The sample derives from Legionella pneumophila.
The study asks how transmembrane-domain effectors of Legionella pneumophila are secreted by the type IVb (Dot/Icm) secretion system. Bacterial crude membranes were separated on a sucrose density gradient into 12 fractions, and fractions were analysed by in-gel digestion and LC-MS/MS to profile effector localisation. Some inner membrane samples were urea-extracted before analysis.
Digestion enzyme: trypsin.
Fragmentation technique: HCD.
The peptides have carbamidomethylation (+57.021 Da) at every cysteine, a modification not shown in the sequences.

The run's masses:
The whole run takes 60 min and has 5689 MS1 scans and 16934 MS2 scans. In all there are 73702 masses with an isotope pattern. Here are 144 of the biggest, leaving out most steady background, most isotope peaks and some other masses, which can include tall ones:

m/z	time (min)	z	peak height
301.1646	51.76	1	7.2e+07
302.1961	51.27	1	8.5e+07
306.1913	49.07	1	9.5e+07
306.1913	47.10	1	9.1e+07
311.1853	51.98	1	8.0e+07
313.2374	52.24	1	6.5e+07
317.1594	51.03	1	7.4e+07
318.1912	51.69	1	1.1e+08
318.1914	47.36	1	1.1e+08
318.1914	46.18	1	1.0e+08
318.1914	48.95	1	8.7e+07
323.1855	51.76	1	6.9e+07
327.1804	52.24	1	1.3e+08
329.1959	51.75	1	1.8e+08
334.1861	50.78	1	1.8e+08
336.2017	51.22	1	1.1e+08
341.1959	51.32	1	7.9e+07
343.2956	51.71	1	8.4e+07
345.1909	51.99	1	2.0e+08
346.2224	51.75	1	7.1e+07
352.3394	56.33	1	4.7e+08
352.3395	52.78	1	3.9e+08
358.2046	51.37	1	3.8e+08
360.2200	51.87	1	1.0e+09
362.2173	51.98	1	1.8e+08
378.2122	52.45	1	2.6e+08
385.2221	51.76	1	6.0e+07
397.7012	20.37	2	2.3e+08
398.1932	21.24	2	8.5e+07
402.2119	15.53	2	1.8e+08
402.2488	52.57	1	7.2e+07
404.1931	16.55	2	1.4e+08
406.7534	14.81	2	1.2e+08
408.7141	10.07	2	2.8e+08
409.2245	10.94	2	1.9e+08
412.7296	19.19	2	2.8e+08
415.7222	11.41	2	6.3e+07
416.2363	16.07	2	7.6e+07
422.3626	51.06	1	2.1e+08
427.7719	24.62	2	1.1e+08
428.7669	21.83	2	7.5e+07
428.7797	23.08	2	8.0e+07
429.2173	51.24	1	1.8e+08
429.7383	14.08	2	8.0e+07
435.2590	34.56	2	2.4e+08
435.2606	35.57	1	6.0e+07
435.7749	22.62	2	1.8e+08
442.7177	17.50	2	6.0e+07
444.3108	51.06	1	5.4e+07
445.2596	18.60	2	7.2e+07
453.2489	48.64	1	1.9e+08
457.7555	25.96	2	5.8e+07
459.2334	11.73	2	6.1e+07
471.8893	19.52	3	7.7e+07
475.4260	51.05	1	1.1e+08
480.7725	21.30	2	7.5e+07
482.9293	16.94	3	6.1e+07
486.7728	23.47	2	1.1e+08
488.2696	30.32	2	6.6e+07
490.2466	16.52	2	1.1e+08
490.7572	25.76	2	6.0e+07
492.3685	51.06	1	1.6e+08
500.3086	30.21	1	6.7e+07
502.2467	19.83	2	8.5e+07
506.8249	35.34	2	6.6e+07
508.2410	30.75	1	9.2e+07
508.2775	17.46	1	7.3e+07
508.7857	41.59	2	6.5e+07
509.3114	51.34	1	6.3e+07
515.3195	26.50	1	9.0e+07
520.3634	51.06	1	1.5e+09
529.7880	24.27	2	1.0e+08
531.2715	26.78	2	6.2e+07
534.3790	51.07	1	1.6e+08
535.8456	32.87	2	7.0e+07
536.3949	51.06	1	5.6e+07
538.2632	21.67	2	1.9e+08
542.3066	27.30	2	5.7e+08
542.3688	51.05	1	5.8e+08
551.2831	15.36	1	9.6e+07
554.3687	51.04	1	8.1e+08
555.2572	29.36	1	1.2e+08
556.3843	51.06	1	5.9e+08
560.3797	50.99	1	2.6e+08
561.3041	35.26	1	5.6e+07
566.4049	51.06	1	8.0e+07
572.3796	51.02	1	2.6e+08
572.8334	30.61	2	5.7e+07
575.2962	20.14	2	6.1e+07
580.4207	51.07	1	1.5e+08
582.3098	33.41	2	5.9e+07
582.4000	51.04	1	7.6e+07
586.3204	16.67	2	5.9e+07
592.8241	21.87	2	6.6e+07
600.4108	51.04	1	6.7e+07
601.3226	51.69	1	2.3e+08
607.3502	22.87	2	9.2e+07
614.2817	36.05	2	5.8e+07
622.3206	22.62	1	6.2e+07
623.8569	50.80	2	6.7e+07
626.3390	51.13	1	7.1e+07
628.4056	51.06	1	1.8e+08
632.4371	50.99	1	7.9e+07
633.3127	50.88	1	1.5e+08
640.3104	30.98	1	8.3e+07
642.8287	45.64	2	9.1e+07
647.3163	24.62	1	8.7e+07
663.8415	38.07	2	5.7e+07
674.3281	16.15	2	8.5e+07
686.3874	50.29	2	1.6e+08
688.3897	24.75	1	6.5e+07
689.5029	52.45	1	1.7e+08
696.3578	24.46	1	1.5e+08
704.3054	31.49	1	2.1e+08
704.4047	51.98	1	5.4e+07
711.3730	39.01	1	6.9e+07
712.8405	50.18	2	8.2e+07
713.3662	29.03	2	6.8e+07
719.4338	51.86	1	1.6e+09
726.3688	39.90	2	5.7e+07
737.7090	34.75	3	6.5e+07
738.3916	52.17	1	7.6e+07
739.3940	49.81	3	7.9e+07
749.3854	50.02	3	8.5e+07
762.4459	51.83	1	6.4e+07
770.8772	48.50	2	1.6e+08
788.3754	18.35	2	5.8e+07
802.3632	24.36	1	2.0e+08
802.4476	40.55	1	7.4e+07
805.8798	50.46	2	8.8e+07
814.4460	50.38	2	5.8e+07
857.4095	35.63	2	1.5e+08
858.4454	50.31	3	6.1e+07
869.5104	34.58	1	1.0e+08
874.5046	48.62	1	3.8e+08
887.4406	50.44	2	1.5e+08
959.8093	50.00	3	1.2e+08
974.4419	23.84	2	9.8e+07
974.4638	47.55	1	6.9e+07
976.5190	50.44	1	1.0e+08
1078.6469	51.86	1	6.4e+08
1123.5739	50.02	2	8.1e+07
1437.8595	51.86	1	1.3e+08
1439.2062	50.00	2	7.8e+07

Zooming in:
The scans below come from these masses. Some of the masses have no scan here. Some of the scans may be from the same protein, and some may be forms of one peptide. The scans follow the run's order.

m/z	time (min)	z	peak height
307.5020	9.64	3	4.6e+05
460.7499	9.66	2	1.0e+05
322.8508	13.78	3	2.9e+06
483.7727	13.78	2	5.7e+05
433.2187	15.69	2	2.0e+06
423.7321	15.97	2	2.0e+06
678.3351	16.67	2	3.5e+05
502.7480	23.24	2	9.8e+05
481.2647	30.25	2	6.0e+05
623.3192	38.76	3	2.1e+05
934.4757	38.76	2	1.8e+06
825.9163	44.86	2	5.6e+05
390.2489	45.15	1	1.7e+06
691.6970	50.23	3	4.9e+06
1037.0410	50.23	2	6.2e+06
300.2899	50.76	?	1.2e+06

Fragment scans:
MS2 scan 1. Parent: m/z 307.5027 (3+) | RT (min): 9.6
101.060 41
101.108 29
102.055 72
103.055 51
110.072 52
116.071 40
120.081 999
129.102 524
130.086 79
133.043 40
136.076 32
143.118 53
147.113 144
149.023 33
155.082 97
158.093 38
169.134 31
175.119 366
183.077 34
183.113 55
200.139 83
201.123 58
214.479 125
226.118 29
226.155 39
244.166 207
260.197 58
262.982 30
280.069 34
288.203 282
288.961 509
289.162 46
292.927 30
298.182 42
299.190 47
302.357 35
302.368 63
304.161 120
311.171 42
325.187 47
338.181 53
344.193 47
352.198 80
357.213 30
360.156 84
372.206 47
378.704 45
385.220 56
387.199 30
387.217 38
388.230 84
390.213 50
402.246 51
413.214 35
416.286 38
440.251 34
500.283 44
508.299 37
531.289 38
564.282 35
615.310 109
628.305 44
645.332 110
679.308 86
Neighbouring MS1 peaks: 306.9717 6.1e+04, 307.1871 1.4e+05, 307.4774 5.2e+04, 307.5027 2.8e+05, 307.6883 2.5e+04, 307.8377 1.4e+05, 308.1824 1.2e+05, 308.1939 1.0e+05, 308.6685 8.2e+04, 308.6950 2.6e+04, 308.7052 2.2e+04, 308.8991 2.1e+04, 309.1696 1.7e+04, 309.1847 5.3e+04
Best candidate: FKNENLR
ID confidence: 0.98
Source protein: Inclusion membrane protein A (JBJ86_05480, A0AAN5PIM6)
Annotation: y1 = 175.119 | y2 = 288.203 | y3 = 402.246 | y4 = 531.289 | y5 = 645.332 | y6++ = 387.217 | b3 = 390.213 | y1-NH3 = 158.093 | y3-NH3 = 385.220 | y5-NH3 = 628.305 | y6-NH3++ = 378.704 | b3-H2O = 372.206 | immonium K = 101.108 | immonium E = 102.055 | immonium F = 120.081

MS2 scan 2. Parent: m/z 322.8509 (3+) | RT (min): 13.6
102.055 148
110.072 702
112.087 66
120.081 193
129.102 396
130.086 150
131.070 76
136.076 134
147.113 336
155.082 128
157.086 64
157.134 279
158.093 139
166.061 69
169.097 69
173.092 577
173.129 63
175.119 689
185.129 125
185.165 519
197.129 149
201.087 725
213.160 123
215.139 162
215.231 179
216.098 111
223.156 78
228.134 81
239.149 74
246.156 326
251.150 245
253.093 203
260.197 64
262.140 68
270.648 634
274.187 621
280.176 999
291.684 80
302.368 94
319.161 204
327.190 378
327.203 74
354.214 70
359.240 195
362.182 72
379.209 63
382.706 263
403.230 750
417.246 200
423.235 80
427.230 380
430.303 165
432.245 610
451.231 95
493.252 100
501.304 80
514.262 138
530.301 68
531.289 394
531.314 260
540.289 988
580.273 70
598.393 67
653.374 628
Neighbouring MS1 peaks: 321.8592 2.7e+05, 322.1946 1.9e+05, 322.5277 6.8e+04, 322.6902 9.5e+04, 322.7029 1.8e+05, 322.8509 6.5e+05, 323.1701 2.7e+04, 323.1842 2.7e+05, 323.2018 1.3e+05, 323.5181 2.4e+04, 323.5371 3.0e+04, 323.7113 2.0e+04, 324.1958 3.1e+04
Best candidate: IAELHEVR
ID confidence: 0.99
Source protein: Inclusion membrane protein A (JBJ86_05480, A0AAN5PIM6)
Annotation: y1 = 175.119 | y2 = 274.187 | y3 = 403.230 | y4 = 540.289 | y4++ = 270.648 | y5 = 653.374 | y5++ = 327.190 | y7++ = 427.230 | b2 = 185.129 | y1-NH3 = 158.093 | y6-H2O++ = 382.706 | a2 = 157.134 | internal AE-CO = 173.092 | internal AE = 201.087 | internal LH-CO = 223.156 | internal LH = 251.150 | internal AELH = 451.231 | immonium E = 102.055 | immonium H = 110.072 | immonium R-NH3 = 112.087

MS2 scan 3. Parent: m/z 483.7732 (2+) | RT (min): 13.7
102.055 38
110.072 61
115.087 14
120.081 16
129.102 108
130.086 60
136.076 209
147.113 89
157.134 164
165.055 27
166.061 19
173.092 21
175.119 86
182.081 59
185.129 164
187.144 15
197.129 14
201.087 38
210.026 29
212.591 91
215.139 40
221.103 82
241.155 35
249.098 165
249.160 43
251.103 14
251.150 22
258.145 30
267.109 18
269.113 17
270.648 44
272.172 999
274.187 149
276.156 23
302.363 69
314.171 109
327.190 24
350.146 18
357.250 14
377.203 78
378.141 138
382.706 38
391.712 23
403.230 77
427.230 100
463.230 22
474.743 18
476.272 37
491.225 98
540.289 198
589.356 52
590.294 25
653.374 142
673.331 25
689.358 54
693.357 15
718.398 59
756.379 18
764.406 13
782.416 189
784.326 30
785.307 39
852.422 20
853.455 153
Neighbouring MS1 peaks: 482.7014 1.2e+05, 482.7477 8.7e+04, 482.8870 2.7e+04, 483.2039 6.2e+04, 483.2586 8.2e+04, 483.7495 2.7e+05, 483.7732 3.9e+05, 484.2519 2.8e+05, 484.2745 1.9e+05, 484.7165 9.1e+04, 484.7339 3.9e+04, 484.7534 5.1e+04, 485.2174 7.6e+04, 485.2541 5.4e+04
The same neutral mass as scan 2, in a different charge state and at about the same time. Shared peaks include that scan's y1, y2, y3, y4, y4++, y5, y5++ and y7++.
Best candidate: IAELHEVR
ID confidence: 0.99
Source protein: Inclusion membrane protein A (JBJ86_05480, A0AAN5PIM6)
Annotation: y1 = 175.119 | y2 = 274.187 | y3 = 403.230 | y4 = 540.289 | y4++ = 270.648 | y5 = 653.374 | y5++ = 327.190 | y6 = 782.416 | y6++ = 391.712 | y7 = 853.455 | y7++ = 427.230 | b2 = 185.129 | b3 = 314.171 | b6 = 693.357 | y6-H2O = 764.406 | y6-H2O++ = 382.706 | a2 = 157.134 | immonium E = 102.055 | immonium H = 110.072

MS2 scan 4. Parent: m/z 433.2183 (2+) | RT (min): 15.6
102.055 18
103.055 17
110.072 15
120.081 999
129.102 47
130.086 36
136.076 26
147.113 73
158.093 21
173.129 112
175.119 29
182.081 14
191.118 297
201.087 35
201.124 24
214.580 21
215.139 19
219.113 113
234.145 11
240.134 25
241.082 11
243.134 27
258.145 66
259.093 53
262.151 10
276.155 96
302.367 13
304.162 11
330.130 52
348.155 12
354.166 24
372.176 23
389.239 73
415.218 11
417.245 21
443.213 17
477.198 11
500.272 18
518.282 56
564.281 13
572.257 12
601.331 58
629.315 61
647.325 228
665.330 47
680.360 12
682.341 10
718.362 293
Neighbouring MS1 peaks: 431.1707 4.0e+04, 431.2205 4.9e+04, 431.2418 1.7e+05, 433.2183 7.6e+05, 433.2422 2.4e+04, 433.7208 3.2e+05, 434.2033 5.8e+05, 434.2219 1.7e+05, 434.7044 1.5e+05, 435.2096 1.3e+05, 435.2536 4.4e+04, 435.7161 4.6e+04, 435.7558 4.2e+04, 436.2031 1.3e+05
Best candidate: FAEEIEK
ID confidence: 0.99
Source protein: Inclusion membrane protein A (JBJ86_05480, A0AAN5PIM6)
Annotation: y1 = 147.113 | y2 = 276.155 | y3 = 389.239 | y4 = 518.282 | y5 = 647.325 | y6 = 718.362 | b2 = 219.113 | b3 = 348.155 | b4 = 477.198 | y1-H2O = 129.102 | y1-NH3 = 130.086 | y2-H2O = 258.145 | y4-H2O = 500.272 | y5-H2O = 629.315 | a2 = 191.118 | internal AE = 201.087 | internal EI-CO = 215.139 | internal EE-H2O = 241.082 | internal EI = 243.134 | internal EE = 259.093 | internal AEE = 330.130 | internal EEI-H2O = 354.166 | internal EEI = 372.176 | internal AEEI = 443.213 | immonium E = 102.055 | immonium F = 120.081

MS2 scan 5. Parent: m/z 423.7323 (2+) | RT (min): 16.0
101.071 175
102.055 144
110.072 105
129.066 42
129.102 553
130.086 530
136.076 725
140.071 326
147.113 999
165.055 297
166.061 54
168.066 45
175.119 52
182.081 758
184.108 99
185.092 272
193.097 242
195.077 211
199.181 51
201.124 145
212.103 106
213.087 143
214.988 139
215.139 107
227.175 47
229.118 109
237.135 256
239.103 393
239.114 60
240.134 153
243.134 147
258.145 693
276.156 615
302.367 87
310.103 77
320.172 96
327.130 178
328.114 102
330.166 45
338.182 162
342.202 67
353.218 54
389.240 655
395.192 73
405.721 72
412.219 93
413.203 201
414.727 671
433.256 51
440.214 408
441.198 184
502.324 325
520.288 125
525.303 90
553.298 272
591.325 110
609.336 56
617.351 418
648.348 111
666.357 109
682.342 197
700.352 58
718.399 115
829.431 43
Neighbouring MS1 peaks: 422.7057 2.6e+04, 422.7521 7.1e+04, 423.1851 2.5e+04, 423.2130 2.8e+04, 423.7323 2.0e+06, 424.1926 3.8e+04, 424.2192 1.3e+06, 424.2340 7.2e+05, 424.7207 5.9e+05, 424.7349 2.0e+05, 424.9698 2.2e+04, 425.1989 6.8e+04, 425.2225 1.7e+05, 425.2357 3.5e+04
Best candidate: QTDLLEK
ID confidence: 0.99
Source protein: Inclusion membrane protein A (JBJ86_05480, A0AAN5PIM6)
Annotation: y1 = 147.113 | y2 = 276.156 | y3 = 389.240 | y4 = 502.324 | y5 = 617.351 | y6 = 718.399 | b6 = 700.352 | y1-H2O = 129.102 | y1-NH3 = 130.086 | y2-H2O = 258.145 | b2-H2O = 212.103 | b2-NH3 = 213.087 | b3-H2O = 327.130 | b3-NH3 = 328.114 | b4-H2O = 440.214 | b4-NH3 = 441.198 | b5-H2O = 553.298 | b6-H2O = 682.342 | a1 = 101.071 | p-H2O++ = 414.727 | internal LL-CO = 199.181 | internal DL-CO = 201.124 | internal LE-CO = 215.139 | internal LL = 227.175 | internal DL = 229.118 | internal LE = 243.134 | internal TDL = 330.166 | internal DLL = 342.202 | immonium E = 102.055

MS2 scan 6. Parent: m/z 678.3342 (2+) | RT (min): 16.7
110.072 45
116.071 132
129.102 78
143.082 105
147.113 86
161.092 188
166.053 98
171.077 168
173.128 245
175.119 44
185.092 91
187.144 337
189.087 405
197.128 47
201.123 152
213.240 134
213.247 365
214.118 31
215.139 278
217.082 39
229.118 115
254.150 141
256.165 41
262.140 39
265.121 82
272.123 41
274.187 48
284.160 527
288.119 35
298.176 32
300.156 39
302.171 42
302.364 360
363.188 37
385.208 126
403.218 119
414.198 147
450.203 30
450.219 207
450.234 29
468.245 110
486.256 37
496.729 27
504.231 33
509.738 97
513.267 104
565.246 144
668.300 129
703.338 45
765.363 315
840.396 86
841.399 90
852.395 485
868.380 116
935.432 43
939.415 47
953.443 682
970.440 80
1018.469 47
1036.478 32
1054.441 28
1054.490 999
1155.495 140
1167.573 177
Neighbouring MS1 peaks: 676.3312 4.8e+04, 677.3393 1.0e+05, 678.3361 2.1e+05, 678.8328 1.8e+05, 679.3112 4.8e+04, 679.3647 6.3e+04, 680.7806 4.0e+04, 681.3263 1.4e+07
Best candidate: STITTSSLDSTDK
ID confidence: 0.99
Source protein: Inclusion membrane protein A (JBJ86_05480, A0AAN5PIM6)
Annotation: y1 = 147.113 | y2 = 262.140 | y3 = 363.188 | y4 = 450.219 | y5 = 565.246 | y7 = 765.363 | y8 = 852.395 | y9 = 953.443 | y10 = 1054.490 | y11 = 1167.573 | b2 = 189.087 | b3 = 302.171 | b4 = 403.218 | y1-H2O = 129.102 | y9-H2O = 935.432 | y10-H2O = 1036.478 | b2-H2O = 171.077 | b3-H2O = 284.160 | b4-H2O = 385.208 | b5-H2O = 486.256 | a2 = 161.092 | internal SL-CO = 173.128 | internal TI-CO = 187.144 | internal TI-H2O = 197.128 | internal SL = 201.123 | internal TI = 215.139 | internal TD = 217.082 | internal LD = 229.118

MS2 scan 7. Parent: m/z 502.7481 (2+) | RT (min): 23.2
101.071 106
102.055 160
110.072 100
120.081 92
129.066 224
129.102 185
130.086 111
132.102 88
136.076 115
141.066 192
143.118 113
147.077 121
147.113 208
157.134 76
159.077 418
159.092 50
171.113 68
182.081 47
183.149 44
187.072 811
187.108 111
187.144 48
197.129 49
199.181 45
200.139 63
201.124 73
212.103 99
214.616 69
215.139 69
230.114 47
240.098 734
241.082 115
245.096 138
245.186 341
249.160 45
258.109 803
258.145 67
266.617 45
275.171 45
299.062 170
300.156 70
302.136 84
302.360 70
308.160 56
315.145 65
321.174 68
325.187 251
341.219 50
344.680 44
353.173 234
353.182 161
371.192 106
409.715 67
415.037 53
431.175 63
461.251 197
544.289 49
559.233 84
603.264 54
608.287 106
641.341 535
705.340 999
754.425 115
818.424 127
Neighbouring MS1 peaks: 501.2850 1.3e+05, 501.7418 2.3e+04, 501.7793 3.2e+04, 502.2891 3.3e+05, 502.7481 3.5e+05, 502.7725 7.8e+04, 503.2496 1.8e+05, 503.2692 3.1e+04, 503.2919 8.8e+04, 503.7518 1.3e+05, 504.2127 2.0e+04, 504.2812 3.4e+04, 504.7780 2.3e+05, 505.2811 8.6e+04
Best candidate: GELPM(+15.99)WQK
ID confidence: 0.99
Source protein: Inclusion membrane protein A (JBJ86_05480, A0AAN5PIM6)
Annotation: y1 = 147.113 | y2 = 275.171 | y3 = 461.251 | y4 = 608.287 | y5 = 705.340 | y5++ = 353.173 | y6 = 818.424 | y6++ = 409.715 | b2 = 187.072 | b3 = 300.156 | y1-H2O = 129.102 | y1-NH3 = 130.086 | y2-NH3 = 258.145 | y4-CH4SO = 544.289 | y5-CH4SO = 641.341 | y5-CH4SO++ = 321.174 | y6-CH4SO = 754.425 | a2 = 159.077 | internal PM(+15.99)W = 431.175 | internal PM(+15.99)WQ = 559.233 | immonium Q = 101.071 | immonium E = 102.055 | immonium W = 159.092

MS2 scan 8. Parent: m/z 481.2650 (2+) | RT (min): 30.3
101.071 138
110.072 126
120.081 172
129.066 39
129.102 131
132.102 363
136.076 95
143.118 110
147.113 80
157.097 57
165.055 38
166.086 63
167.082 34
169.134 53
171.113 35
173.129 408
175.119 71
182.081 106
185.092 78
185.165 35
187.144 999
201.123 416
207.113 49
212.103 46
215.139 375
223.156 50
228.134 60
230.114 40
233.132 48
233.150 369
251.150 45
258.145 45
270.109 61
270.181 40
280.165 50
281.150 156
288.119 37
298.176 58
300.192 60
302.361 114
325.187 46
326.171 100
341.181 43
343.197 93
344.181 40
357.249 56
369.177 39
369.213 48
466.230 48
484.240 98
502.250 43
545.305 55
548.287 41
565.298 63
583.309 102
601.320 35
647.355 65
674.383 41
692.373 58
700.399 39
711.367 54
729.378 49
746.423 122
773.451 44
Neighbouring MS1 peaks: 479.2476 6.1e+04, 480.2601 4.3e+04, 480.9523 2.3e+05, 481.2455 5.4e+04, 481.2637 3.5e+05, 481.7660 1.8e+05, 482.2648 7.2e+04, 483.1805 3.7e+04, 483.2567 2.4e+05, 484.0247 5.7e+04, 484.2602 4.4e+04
Best candidate: TLEGTVQTL
ID confidence: 0.99
Source protein: Inclusion membrane protein A (JBJ86_05480, A0AAN5PIM6)
Annotation: y1 = 132.102 | y2 = 233.150 | b2 = 215.139 | b3 = 344.181 | b5 = 502.250 | b6 = 601.320 | b7 = 729.378 | y3-H2O = 343.197 | b3-H2O = 326.171 | b5-H2O = 484.240 | b6-H2O = 583.309 | b7-H2O = 711.367 | a2 = 187.144 | internal TV-CO = 173.129 | internal TV = 201.123 | internal QT-H2O = 212.103 | internal VQ = 228.134 | internal QT = 230.114 | internal GTV = 258.145 | internal EGT-H2O = 270.109 | internal EGT = 288.119 | immonium Q = 101.071

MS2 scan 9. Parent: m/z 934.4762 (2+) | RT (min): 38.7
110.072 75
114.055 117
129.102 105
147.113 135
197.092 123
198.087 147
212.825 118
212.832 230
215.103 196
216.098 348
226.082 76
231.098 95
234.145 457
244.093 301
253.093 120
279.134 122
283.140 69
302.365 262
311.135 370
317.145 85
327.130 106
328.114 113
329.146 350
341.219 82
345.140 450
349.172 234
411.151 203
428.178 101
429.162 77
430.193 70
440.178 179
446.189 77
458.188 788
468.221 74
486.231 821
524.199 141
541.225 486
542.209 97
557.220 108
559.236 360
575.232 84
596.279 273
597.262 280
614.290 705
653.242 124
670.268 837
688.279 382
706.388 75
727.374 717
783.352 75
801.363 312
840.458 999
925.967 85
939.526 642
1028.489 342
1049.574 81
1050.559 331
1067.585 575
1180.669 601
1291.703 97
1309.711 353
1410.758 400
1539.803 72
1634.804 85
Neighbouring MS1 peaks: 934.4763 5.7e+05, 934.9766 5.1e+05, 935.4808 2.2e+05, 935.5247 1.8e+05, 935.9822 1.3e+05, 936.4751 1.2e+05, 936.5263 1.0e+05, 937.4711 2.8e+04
Best candidate: (+42.01)-ATNETELQVLIQHDSK
ID confidence: 0.99
Source protein: Inclusion membrane protein A (JBJ86_05480, A0AAN5PIM6)
Annotation: y1 = 147.113 | y2 = 234.145 | y3 = 349.172 | y4 = 486.231 | y5 = 614.290 | y6 = 727.374 | y7 = 840.458 | y8 = 939.526 | y9 = 1067.585 | y10 = 1180.669 | y11 = 1309.711 | y12 = 1410.758 | y13 = 1539.803 | b1 = 114.055 | b2 = 215.103 | b3 = 329.146 | b4 = 458.188 | b5 = 559.236 | b6 = 688.279 | b7 = 801.363 | b9 = 1028.489 | b14 = 1634.804 | y1-H2O = 129.102 | y4-H2O = 468.221 | y5-H2O = 596.279 | y5-NH3 = 597.262 | y9-H2O = 1049.574 | y9-NH3 = 1050.559 | y11-H2O = 1291.703 | b2-H2O = 197.092 | b3-H2O = 311.135 | b4-H2O = 440.178 | b5-H2O = 541.225 | b5-NH3 = 542.209 | b6-H2O = 670.268 | b7-H2O = 783.352 | a4 = 430.193 | p-NH3++ = 925.967 | internal TN-H2O = 198.087 | internal TN = 216.098 | internal NE-H2O = 226.082 | internal ET = 231.098 | internal NE = 244.093 | internal HD = 253.093 | internal TNE-H2O = 327.130 | internal LQV = 341.219 | internal TNE = 345.140 | internal TNET = 446.189 | immonium H = 110.072

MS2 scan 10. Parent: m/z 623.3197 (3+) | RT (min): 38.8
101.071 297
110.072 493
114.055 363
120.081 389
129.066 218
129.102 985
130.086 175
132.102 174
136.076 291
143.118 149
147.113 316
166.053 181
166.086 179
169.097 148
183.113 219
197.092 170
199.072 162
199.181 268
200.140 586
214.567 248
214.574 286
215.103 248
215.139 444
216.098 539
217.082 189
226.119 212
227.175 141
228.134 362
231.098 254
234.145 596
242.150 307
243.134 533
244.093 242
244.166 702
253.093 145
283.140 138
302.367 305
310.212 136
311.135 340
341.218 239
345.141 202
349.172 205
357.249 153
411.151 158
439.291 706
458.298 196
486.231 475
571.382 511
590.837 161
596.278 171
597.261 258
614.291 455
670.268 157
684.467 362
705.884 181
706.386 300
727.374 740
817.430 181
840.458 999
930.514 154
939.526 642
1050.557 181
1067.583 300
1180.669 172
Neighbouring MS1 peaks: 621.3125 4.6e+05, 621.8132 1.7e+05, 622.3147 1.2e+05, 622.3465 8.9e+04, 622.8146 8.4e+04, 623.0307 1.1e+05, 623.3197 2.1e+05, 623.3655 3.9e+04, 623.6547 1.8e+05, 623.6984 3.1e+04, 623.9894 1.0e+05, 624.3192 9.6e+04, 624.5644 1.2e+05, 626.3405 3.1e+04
Same neutral mass as scan 9, in a different charge state and at about the same time. Shared peaks include that scan's y3, y4, y5, y6, y7, y8, y9 and y10.
Best candidate: (+42.01)-ATNETELQVLIQHDSK
ID confidence: 0.99
Source protein: Inclusion membrane protein A (JBJ86_05480, A0AAN5PIM6)
Annotation: y1 = 147.113 | y2 = 234.145 | y3 = 349.172 | y4 = 486.231 | y5 = 614.291 | y6 = 727.374 | y7 = 840.458 | y8 = 939.526 | y9 = 1067.583 | y10 = 1180.669 | y10++ = 590.837 | y12++ = 705.884 | b1 = 114.055 | b2 = 215.103 | y1-H2O = 129.102 | y1-NH3 = 130.086 | y3-H2O++ = 166.086 | y5-H2O = 596.278 | y5-NH3 = 597.261 | y9-NH3 = 1050.557 | b2-H2O = 197.092 | b3-H2O = 311.135 | b6-H2O = 670.268 | internal LQV = 341.218 | internal TNE = 345.141 | immonium Q = 101.071 | immonium H = 110.072 | y12++ isotope = 706.386

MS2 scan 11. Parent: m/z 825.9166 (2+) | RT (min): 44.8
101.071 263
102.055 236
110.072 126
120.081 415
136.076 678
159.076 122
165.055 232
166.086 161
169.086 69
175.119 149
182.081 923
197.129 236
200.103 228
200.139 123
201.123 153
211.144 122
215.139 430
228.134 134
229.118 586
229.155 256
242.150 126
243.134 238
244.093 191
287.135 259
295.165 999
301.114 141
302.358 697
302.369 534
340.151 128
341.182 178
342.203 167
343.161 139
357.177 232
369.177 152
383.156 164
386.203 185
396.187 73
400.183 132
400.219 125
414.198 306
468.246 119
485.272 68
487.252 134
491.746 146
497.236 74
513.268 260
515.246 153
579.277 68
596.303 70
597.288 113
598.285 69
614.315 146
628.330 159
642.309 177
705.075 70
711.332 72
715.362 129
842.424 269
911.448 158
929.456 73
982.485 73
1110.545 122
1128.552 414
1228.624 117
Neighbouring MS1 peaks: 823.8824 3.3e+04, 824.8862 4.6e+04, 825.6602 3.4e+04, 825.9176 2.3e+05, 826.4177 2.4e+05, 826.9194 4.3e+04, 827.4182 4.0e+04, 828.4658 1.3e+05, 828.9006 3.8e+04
Best candidate: LGNEVESLSAQVELY
ID confidence: 0.99
Source protein: Inclusion membrane protein A (JBJ86_05480, A0AAN5PIM6)
Annotation: y1 = 182.081 | y2 = 295.165 | b4 = 414.198 | b5 = 513.268 | b6 = 642.309 | b8 = 842.424 | b9 = 929.456 | b11 = 1128.552 | b4-H2O = 396.187 | b7-H2O = 711.332 | b9-H2O = 911.448 | b10-H2O = 982.485 | b11-H2O = 1110.545 | a4 = 386.203 | a5 = 485.272 | a6 = 614.315 | internal SAQ = 287.135 | internal GNE = 301.114 | internal VEL = 342.203 | internal NEV = 343.161 | internal QVE = 357.177 | internal GNEV = 400.183 | internal LSAQ = 400.219 | immonium Q = 101.071 | immonium E = 102.055 | immonium Y = 136.076

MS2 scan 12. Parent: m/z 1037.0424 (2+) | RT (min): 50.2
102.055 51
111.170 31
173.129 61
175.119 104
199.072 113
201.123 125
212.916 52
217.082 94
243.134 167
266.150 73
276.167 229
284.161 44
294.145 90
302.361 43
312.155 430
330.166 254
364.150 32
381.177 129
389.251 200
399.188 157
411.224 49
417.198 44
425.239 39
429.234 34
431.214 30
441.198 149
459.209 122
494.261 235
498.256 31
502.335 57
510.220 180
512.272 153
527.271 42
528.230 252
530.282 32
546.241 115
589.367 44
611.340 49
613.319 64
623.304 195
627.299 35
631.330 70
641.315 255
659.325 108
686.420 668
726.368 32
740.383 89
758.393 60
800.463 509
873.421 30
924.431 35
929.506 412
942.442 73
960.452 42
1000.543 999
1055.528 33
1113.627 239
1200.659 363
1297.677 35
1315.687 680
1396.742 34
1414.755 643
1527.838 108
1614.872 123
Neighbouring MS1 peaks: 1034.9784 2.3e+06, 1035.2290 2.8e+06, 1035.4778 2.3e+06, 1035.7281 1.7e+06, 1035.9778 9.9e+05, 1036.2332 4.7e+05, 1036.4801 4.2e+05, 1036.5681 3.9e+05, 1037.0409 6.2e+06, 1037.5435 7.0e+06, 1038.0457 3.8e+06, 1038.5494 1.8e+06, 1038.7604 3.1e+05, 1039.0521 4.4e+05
Best candidate: ESLESIVDSIAENPSLITR
ID confidence: 0.99
Source protein: Inclusion membrane protein A (JBJ86_05480, A0AAN5PIM6)
Annotation: y1 = 175.119 | y2 = 276.167 | y3 = 389.251 | y4 = 502.335 | y5 = 589.367 | y6 = 686.420 | y7 = 800.463 | y8 = 929.506 | y9 = 1000.543 | y10 = 1113.627 | y11 = 1200.659 | y12 = 1315.687 | y13 = 1414.755 | y14 = 1527.838 | y15 = 1614.872 | b2 = 217.082 | b3 = 330.166 | b4 = 459.209 | b5 = 546.241 | b6 = 659.325 | b7 = 758.393 | b8 = 873.421 | b9 = 960.452 | y12-H2O = 1297.677 | y13-H2O = 1396.742 | b2-H2O = 199.072 | b3-H2O = 312.155 | b4-H2O = 441.198 | b5-H2O = 528.230 | b6-H2O = 641.315 | b7-H2O = 740.383 | b9-H2O = 942.442 | b10-H2O = 1055.528 | a1 = 102.055 | a4 = 431.214 | a6 = 631.330 | internal SL-CO = 173.129 | internal SL = 201.123 | internal LE = 243.134 | internal SLES = 417.198 | internal ESIV = 429.234

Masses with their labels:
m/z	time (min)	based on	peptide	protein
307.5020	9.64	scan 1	FKNENLR	Inclusion membrane protein A (A0AAN5PIM6)
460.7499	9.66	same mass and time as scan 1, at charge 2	FKNENLR	Inclusion membrane protein A (A0AAN5PIM6)
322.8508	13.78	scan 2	IAELHEVR	Inclusion membrane protein A (A0AAN5PIM6)
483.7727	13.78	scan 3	IAELHEVR	Inclusion membrane protein A (A0AAN5PIM6)
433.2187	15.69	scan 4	FAEEIEK	Inclusion membrane protein A (A0AAN5PIM6)
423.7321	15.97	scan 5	QTDLLEK	Inclusion membrane protein A (A0AAN5PIM6)
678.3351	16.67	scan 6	STITTSSLDSTDK	Inclusion membrane protein A (A0AAN5PIM6)
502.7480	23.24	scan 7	GELPM(+15.99)WQK	Inclusion membrane protein A (A0AAN5PIM6)
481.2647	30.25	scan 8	TLEGTVQTL	Inclusion membrane protein A (A0AAN5PIM6)
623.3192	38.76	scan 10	(+42.01)-ATNETELQVLIQHDSK	Inclusion membrane protein A (A0AAN5PIM6)
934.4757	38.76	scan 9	(+42.01)-ATNETELQVLIQHDSK	Inclusion membrane protein A (A0AAN5PIM6)
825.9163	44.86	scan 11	LGNEVESLSAQVELY	Inclusion membrane protein A (A0AAN5PIM6)
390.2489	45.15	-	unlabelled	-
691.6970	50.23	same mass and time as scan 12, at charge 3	ESLESIVDSIAENPSLITR	Inclusion membrane protein A (A0AAN5PIM6)
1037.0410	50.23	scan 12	ESLESIVDSIAENPSLITR	Inclusion membrane protein A (A0AAN5PIM6)
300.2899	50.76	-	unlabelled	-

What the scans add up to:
- Scans 1, 2, 3, 4, 5, 6, 7, 8, 9, 10, 11 and 12: 10 peptides of Inclusion membrane protein A (JBJ86_05480, A0AAN5PIM6). These scans cover residues 2-30, 61-79, 85-92, 172-185, 193-207, 235-241, 264-271 and 287-295 of its 425 residues.